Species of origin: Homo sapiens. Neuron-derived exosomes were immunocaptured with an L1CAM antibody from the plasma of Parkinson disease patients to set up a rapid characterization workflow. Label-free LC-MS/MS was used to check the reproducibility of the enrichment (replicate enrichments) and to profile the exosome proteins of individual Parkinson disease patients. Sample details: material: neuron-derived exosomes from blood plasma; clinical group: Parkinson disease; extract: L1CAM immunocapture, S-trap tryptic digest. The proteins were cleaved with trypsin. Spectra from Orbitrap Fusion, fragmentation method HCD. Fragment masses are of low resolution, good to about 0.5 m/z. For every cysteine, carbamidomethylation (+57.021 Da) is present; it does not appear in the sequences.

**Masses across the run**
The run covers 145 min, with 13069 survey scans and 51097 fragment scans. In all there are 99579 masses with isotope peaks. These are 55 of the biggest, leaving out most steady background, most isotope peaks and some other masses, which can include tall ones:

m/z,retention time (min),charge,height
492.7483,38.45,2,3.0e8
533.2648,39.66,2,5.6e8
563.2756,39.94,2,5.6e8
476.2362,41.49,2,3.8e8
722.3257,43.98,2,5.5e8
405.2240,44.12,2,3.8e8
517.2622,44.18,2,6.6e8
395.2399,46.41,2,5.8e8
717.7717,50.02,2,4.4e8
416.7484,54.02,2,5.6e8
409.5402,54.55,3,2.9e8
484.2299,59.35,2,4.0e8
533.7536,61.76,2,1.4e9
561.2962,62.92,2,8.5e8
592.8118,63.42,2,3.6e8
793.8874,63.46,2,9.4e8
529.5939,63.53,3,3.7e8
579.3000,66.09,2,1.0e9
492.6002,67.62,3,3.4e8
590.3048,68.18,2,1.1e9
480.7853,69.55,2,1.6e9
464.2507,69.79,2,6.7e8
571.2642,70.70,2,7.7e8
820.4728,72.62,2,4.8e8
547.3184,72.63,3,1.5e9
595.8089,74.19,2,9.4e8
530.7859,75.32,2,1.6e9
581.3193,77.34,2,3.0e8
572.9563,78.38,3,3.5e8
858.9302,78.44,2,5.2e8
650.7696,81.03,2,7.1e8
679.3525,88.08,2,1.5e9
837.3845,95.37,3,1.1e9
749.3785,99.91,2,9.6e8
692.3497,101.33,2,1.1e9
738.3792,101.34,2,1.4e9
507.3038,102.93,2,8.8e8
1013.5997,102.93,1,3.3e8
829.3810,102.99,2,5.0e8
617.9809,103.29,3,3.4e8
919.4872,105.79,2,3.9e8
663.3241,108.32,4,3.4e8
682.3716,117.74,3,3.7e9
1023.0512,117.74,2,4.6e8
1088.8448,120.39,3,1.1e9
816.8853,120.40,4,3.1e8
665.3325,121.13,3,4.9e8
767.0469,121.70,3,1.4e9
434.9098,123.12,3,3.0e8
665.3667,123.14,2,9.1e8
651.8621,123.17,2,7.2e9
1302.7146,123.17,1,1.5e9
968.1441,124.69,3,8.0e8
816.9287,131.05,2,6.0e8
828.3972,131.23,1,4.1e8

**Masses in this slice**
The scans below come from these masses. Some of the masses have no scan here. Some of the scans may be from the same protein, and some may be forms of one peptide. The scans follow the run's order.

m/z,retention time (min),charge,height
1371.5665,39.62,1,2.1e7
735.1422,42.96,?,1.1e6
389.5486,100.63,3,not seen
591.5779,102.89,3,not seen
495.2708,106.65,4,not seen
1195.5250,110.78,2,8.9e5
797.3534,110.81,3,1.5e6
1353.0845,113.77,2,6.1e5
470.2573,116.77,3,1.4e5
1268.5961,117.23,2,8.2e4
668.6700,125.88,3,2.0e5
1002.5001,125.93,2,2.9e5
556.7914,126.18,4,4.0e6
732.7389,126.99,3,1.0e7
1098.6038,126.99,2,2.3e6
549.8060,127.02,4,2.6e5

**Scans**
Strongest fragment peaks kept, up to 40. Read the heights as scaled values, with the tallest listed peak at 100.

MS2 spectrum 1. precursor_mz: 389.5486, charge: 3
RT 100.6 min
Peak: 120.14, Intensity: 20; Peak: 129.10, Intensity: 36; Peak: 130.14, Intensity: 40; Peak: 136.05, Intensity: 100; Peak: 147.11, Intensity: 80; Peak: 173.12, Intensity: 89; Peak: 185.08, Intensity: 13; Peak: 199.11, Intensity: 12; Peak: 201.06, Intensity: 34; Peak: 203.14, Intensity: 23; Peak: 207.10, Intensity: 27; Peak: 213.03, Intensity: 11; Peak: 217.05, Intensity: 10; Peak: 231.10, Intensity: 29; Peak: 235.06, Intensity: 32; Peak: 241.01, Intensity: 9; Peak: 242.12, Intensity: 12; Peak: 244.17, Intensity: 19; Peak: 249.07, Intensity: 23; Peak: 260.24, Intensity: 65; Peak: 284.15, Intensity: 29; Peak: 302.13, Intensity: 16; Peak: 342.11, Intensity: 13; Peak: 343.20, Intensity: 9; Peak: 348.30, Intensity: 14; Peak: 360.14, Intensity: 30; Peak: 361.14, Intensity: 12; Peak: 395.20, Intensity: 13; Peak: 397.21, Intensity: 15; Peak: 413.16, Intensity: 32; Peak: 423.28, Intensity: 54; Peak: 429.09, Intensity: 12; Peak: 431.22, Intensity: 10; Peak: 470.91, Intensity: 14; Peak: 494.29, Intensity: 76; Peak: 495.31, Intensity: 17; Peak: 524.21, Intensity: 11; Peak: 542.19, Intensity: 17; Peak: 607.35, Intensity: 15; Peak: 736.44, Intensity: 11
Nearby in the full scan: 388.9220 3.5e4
Likeliest peptide: SLTEELAYLK
Estimated confidence: 99%
Identified fragments: 129.10 [y1-H2O], 136.05 [immonium Y], 147.11 [y1], 173.12 [a2], 201.06 [b2], 260.24 [y2], 284.15 [b3-H2O], 302.13 [b3], 413.16 [b4-H2O], 423.28 [y3], 431.22 [b4], 494.29 [y4], 495.31 [y4 isotope], 607.35 [y5], 736.44 [y6]

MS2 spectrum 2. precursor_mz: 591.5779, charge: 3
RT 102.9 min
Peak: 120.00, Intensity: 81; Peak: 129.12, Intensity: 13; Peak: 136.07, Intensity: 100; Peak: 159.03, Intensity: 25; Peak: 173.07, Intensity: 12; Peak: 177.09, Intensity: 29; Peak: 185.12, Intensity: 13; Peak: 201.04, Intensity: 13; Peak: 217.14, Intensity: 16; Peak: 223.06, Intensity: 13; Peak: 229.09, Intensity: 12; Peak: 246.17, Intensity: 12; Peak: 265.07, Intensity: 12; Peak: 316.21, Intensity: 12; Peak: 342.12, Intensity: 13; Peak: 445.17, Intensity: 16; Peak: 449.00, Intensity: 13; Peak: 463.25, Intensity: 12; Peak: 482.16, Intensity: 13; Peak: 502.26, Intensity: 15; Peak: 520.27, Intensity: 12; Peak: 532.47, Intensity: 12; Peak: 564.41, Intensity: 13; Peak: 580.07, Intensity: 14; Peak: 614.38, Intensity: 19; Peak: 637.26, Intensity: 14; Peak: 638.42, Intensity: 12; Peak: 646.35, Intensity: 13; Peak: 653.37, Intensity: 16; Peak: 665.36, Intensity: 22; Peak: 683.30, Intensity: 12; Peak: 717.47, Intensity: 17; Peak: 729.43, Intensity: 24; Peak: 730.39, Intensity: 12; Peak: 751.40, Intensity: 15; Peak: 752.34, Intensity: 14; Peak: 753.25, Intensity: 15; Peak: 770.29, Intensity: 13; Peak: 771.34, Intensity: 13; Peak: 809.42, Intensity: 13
Likeliest peptide: GGGGSFGYSYGGGSGGGFSAS
Estimated confidence: 90%
Identified fragments: 120.00 [immonium F], 136.07 [immonium Y], 177.09 [y2], 229.09 [b4], 246.17 [y3-H2O], 316.21 [b5], 445.17 [b6-H2O], 463.25 [b6], 520.27 [b7], 653.37 [b16^2], 665.36 [b8-H2O], 683.30 [b8], 770.29 [b9]

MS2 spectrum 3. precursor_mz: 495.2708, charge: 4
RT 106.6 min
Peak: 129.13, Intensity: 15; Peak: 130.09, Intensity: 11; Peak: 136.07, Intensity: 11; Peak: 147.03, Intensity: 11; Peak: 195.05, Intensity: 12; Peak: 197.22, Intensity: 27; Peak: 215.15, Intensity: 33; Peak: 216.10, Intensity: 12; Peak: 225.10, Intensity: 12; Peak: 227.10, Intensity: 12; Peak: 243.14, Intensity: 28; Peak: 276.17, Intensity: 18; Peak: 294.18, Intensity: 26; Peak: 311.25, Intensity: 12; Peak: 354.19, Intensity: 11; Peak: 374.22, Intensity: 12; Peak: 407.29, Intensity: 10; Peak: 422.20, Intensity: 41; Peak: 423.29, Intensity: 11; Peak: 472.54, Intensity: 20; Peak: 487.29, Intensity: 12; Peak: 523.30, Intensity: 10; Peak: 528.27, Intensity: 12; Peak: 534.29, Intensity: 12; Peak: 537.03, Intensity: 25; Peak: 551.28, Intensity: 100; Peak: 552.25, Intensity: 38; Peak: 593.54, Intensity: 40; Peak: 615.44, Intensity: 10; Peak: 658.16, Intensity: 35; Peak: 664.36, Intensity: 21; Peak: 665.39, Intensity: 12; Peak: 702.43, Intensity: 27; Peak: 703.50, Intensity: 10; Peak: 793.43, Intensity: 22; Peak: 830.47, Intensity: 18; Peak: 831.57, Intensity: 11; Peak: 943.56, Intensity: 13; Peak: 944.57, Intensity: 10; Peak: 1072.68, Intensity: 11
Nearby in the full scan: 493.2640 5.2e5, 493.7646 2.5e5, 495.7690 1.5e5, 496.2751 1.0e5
Likeliest peptide: no peptide assigned

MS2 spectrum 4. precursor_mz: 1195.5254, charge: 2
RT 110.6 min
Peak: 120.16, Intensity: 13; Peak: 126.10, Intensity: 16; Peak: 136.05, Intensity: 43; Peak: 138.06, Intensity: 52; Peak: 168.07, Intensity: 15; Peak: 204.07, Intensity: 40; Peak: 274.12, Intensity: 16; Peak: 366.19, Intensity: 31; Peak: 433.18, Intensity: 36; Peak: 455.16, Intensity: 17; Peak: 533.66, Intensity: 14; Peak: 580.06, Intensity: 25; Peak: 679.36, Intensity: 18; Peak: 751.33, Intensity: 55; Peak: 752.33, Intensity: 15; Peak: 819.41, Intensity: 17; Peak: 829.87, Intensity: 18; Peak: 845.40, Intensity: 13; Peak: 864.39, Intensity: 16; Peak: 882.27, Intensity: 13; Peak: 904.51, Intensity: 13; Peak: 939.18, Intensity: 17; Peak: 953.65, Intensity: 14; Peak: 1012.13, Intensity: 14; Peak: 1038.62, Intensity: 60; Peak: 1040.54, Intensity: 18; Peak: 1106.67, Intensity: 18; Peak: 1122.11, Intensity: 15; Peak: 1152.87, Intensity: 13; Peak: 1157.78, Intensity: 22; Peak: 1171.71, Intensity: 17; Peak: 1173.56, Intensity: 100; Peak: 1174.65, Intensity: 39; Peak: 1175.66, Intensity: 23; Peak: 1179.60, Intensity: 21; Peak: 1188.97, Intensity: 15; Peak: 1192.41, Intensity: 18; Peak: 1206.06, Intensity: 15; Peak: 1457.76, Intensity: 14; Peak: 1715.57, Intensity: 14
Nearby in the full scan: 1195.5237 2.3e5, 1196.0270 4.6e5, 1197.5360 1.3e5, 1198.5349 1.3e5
Likeliest peptide: FGYSYGGGSGGGFSASSLGGGFGGGSR
Estimated confidence: 90%
Identified fragments: 136.05 [immonium Y], 433.18 [y5], 455.16 [b4], 580.06 [y6], 751.33 [y9], 752.33 [y9 isotope], 829.87 [y20^2], 864.39 [y10], 1012.13 [y24^2], 1038.62 [y12], 1122.11 [y26^2], 1179.60 [y14-NH3], 1457.76 [y17]

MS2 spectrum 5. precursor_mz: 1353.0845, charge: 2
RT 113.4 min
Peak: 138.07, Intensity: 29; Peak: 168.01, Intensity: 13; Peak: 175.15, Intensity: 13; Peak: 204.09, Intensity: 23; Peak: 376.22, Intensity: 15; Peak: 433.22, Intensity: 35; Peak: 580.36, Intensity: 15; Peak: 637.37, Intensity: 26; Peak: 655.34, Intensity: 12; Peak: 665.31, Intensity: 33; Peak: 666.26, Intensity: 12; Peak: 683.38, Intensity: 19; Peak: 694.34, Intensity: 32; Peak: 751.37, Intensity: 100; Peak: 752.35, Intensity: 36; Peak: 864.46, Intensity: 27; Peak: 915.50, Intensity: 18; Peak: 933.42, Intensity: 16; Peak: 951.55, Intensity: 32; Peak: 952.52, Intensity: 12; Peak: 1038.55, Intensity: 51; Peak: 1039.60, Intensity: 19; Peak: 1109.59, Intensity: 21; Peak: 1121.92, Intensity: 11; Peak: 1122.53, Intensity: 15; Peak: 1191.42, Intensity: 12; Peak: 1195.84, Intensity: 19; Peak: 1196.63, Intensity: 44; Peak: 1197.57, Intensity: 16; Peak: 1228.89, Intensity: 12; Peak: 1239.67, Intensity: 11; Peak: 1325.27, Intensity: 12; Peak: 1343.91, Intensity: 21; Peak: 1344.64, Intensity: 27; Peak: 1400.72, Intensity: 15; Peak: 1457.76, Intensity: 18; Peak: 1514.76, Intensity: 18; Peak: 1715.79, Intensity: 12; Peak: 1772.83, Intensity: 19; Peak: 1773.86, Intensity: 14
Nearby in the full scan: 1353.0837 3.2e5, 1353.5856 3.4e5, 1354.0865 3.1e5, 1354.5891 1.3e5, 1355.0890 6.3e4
Against scan 4, the neutral mass is about 315.12 Da heavier. Recurring here: scan 4's y5, y6, y9, y10, y12, y17 and y26^2.
Likeliest peptide: GGGGSFGYSYGGGSGGGFSASSLGGGFGGGSR
Estimated confidence: 99%
Identified fragments: 175.15 [y1], 376.22 [y4], 433.22 [y5], 580.36 [y6], 637.37 [y7], 655.34 [a8], 665.31 [b8-H2O], 666.26 [b8-H2O isotope], 683.38 [b8], 694.34 [y8], 751.37 [y9], 752.35 [y9 isotope], 864.46 [y10], 915.50 [b10-H2O], 933.42 [b10], 951.55 [y11], 952.52 [y11 isotope], 1038.55 [y12], 1039.60 [y12 isotope], 1109.59 [y13], 1121.92 [y26^2], 1191.42 [b14], 1195.84 [y27^2], 1196.63 [y14], 1197.57 [y14 isotope], 1400.72 [y16], 1457.76 [y17], 1514.76 [y18], 1715.79 [y21], 1772.83 [y22], 1773.86 [y22 isotope]

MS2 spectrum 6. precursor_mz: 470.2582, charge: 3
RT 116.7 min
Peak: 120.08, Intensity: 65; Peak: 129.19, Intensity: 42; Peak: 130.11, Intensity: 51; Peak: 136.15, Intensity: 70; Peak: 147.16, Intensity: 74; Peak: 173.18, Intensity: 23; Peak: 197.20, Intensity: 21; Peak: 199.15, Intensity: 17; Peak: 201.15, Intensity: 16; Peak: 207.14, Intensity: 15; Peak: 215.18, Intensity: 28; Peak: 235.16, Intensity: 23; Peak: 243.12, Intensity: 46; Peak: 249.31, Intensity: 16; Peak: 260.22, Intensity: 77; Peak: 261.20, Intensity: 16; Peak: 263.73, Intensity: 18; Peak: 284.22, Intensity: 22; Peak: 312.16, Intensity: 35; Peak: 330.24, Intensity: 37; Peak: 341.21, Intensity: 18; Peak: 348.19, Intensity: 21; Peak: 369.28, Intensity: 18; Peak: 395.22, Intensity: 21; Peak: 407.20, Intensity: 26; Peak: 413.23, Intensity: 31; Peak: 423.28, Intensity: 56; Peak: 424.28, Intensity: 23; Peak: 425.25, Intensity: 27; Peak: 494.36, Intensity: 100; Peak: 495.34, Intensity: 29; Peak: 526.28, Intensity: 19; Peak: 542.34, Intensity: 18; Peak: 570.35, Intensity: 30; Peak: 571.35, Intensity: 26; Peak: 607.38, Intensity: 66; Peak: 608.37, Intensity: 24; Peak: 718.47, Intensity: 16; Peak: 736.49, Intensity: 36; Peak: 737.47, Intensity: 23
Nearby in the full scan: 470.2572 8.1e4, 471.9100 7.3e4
Relative to scan 1, the neutral mass is about 242.13 Da heavier. Recurring here: scan 1's y1, y2, y3, y4, y5 and y6.
Likeliest peptide: IESLTEELAYLK
Estimated confidence: 99%
Identified fragments: 129.19 [y1-H2O], 136.15 [immonium Y], 147.16 [y1], 215.18 [a2], 243.12 [b2], 260.22 [y2], 312.16 [b3-H2O], 330.24 [b3], 423.28 [y3], 425.25 [b4-H2O], 494.36 [y4], 495.34 [y4 isotope], 526.28 [b5-H2O], 607.38 [y5], 608.37 [y5 isotope], 718.47 [y6-H2O], 736.49 [y6]

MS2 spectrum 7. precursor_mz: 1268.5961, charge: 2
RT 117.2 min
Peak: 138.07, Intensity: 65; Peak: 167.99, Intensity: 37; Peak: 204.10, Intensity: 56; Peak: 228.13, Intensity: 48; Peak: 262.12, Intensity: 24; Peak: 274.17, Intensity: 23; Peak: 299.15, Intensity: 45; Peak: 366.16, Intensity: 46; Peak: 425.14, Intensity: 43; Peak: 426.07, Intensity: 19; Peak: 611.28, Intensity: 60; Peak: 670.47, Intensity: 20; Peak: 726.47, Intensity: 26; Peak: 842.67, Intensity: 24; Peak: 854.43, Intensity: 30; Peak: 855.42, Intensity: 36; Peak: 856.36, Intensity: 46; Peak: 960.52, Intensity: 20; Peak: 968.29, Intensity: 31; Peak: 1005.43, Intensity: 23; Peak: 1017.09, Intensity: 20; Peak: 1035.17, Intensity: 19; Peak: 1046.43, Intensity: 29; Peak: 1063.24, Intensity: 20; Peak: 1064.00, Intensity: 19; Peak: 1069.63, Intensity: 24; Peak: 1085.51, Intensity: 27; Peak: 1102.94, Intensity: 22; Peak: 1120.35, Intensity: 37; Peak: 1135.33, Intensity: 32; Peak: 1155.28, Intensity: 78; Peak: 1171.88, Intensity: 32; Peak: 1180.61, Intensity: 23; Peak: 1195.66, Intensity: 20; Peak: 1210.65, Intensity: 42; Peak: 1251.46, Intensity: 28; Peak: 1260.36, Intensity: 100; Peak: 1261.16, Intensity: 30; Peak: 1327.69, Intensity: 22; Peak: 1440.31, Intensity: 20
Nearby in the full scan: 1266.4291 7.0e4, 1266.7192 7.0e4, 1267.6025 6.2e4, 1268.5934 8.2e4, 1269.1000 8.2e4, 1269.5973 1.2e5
Likeliest peptide: VQALEEAN[+0.9840]NDLENKIQDWYDK
Estimated confidence: 50%
Competing matches: VQALEEANNDLENKIQ[+0.9840]DWYDK, 25%; VQALEEANN[+0.9840]DLENKIQDWYDK, 15%; VQALEEANNDLEN[+0.9840]KIQDWYDK, 5%
The fragments leave the site open.
Identified fragments, assuming the first: 228.13 [b2], 262.12 [y2], 299.15 [b3], 425.14 [y3], 611.28 [y4], 670.47 [b6], 726.47 [y11^2 or y5], 854.43 [y6], 856.36 [b8], 1063.24 [y17^2], 1085.51 [b10], 1155.28 [y19^2], 1180.61 [b11-H2O], 1195.66 [b20^2], 1327.69 [b12]

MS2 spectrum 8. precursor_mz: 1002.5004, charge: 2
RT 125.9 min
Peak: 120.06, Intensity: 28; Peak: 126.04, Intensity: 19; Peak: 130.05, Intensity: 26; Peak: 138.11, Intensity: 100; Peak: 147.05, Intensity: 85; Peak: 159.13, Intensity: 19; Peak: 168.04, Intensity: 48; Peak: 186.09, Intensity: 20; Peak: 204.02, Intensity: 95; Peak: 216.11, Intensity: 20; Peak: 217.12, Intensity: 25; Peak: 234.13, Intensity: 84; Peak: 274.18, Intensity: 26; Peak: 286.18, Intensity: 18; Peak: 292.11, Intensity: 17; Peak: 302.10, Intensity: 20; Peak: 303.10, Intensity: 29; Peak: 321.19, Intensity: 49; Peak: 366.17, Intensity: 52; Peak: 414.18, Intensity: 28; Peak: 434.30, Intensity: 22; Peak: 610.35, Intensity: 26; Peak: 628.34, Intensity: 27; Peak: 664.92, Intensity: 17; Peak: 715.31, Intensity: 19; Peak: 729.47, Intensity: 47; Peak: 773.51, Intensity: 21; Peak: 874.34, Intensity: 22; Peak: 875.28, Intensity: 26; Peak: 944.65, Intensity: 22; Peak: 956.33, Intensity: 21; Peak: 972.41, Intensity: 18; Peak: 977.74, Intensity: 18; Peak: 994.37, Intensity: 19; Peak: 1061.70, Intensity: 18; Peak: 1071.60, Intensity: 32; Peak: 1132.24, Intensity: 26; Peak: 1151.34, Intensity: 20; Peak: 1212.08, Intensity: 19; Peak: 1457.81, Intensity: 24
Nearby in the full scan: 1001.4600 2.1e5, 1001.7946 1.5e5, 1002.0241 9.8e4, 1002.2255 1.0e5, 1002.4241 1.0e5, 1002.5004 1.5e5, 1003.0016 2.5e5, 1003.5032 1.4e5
Likeliest peptide: WVQTLSEQVQEELLSSQ
Estimated confidence: 99%
Identified fragments: 130.05 [y1-NH3], 147.05 [y1], 216.11 [y2-H2O], 217.12 [y2-NH3], 234.13 [y2], 286.18 [b2], 303.10 [y3-H2O], 321.19 [y3], 414.18 [b3], 434.30 [y4], 610.35 [b5-H2O], 628.34 [b5], 715.31 [b6], 972.41 [b8], 994.37 [precursor-NH3^2], 1071.60 [b9], 1457.81 [b12]

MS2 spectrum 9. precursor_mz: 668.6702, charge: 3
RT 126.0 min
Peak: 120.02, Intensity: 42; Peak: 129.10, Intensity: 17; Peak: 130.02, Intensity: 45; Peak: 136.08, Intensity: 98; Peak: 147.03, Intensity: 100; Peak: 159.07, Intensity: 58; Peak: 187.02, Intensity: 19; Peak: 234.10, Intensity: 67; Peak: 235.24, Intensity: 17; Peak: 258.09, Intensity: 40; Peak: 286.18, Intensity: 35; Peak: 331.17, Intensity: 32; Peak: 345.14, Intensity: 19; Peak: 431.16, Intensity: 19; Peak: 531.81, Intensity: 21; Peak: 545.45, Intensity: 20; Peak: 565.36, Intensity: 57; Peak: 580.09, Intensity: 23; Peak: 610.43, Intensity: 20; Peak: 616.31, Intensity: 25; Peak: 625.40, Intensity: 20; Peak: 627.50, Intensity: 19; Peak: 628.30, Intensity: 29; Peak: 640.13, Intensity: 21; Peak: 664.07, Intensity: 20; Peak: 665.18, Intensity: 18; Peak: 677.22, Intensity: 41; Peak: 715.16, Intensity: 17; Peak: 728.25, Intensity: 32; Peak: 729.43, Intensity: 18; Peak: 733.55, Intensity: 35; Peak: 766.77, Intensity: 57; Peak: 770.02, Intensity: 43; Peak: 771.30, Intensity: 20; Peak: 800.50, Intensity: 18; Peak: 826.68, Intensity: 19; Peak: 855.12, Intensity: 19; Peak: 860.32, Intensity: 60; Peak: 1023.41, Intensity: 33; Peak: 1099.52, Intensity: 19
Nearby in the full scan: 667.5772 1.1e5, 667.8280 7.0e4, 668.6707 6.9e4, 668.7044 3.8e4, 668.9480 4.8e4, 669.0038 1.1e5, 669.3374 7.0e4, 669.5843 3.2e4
Same neutral mass as scan 8, in a different charge state and at about the same time. The peaks in common include that scan's b2, b5, b6, y1 and y2.
Likeliest peptide: WVQTLSEQVQEELLSSQ
Estimated confidence: 90%
Identified fragments: 129.10 [y1-H2O], 147.03 [y1], 159.07 [immonium W], 234.10 [y2], 258.09 [a2], 286.18 [b2], 610.43 [b5-H2O], 628.30 [b5], 715.16 [b6]

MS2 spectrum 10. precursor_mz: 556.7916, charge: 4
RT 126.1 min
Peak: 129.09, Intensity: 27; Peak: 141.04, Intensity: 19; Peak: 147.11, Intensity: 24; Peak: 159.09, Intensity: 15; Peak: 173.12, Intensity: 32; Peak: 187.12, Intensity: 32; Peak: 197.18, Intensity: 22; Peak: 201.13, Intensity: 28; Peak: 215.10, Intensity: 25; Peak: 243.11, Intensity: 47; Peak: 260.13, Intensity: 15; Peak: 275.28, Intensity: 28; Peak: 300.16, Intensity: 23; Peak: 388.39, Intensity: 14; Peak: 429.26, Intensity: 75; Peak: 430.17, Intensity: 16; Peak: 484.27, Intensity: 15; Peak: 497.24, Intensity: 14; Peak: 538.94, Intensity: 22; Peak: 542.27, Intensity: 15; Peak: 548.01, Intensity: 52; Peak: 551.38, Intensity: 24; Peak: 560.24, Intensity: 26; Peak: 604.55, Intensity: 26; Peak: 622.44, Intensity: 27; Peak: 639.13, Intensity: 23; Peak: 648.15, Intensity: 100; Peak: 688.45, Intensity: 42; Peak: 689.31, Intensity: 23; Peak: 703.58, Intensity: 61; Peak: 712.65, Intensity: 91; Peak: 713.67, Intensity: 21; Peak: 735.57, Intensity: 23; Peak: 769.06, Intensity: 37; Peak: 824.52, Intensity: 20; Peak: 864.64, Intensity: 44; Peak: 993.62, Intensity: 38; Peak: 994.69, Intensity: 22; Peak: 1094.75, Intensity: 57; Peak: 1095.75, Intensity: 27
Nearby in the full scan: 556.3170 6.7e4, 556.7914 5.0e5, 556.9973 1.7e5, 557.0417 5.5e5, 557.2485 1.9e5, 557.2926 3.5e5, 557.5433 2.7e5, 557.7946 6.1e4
Likeliest peptide: ADLEMQIESLTEELAYLKK
Estimated confidence: 99%
Identified fragments: 147.11 [y1], 159.09 [a2], 187.12 [b2], 275.28 [y2], 300.16 [b3], 388.39 [y3], 429.26 [b4], 430.17 [b4 isotope], 497.24 [y8^2], 538.94 [y9-H2O^2], 542.27 [b5-H2O], 548.01 [y9^2], 551.38 [y4], 560.24 [b5], 604.55 [y10^2], 622.44 [y5], 639.13 [y11-H2O^2], 648.15 [y11^2], 688.45 [b6], 689.31 [b6 isotope], 703.58 [y12-H2O^2], 712.65 [y12^2], 735.57 [y6], 769.06 [y13^2], 864.64 [y7], 993.62 [y8], 994.69 [y8 isotope], 1094.75 [y9], 1095.75 [y9 isotope]

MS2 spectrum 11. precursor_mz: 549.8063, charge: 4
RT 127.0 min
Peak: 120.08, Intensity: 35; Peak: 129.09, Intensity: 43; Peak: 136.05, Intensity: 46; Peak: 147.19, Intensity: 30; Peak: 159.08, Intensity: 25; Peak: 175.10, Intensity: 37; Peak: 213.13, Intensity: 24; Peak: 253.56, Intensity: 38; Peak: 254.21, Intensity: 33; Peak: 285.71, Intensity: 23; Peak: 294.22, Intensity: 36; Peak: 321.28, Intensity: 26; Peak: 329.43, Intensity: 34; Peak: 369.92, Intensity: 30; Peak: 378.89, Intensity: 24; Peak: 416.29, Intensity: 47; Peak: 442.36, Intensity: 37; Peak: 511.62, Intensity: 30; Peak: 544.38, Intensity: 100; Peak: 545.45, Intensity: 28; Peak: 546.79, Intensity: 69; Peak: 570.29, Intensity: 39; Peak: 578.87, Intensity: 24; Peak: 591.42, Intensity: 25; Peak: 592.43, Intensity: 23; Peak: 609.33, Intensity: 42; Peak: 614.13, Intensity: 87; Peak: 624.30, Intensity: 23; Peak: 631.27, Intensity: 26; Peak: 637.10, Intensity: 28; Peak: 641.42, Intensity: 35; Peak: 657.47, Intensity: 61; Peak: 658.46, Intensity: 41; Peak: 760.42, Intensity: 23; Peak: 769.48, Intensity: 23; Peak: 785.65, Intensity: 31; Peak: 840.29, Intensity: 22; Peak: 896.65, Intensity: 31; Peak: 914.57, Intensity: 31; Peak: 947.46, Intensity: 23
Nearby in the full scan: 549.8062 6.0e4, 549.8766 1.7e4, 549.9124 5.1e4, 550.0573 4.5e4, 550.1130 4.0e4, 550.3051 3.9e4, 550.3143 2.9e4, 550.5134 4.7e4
Likeliest peptide: LSQIQAQISALEEQLQQIR
Estimated confidence: 99%
Identified fragments: 175.10 [y1], 285.71 [b5^2], 321.28 [b6^2], 329.43 [y5^2 or b3], 416.29 [y3], 442.36 [b4], 544.38 [y4], 545.45 [y4 isotope], 570.29 [b5], 578.87 [y9^2], 624.30 [b6-NH3], 641.42 [b6], 657.47 [y5], 769.48 [b7], 785.65 [y6], 914.57 [y7]

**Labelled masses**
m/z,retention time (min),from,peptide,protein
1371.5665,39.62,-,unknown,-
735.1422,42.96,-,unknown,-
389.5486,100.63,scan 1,SLTEELAYLK,"KRT10 (or a close relative), a contaminant"
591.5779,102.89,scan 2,GGGGSFGYSYGGGSGGGFSAS,"KRT9 (or a close relative), a contaminant"
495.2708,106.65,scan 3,unknown,-
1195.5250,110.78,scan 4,FGYSYGGGSGGGFSASSLGGGFGGGSR,"KRT9 (or a close relative), a contaminant"
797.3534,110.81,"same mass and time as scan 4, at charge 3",FGYSYGGGSGGGFSASSLGGGFGGGSR,"KRT9 (or a close relative), a contaminant"
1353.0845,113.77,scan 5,GGGGSFGYSYGGGSGGGFSASSLGGGFGGGSR,"KRT9 (or a close relative), a contaminant"
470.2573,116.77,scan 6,IESLTEELAYLK,"KRT10 (or a close relative), a contaminant"
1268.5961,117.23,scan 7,VQALEEAN[+0.9840]NDLENKIQDWYDK (site uncertain),"KRT9 (or a close relative), a contaminant"
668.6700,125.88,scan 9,WVQTLSEQVQEELLSSQ,APOE
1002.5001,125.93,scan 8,WVQTLSEQVQEELLSSQ,APOE
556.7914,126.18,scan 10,ADLEMQIESLTEELAYLKK,"KRT10 (or a close relative), a contaminant"
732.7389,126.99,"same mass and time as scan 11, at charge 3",LSQIQAQISALEEQLQQIR,"KRT10 (or a close relative), a contaminant"
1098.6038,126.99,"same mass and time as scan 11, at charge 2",LSQIQAQISALEEQLQQIR,"KRT10 (or a close relative), a contaminant"
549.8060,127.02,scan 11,LSQIQAQISALEEQLQQIR,"KRT10 (or a close relative), a contaminant"

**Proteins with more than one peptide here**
- Scans 1, 6, 10 and 11: 4 peptides of Keratin, type I cytoskeletal 10 (KRT10, P13645), a common contaminant. These scans cover residues 267-285 and 404-422 of its 584 residues.
- Scans 2, 4, 5 and 7: 4 peptides of Keratin, type I cytoskeletal 9 (KRT9, P35527), a common contaminant. These scans cover residues 64-95 and 171-191 of its 623 residues.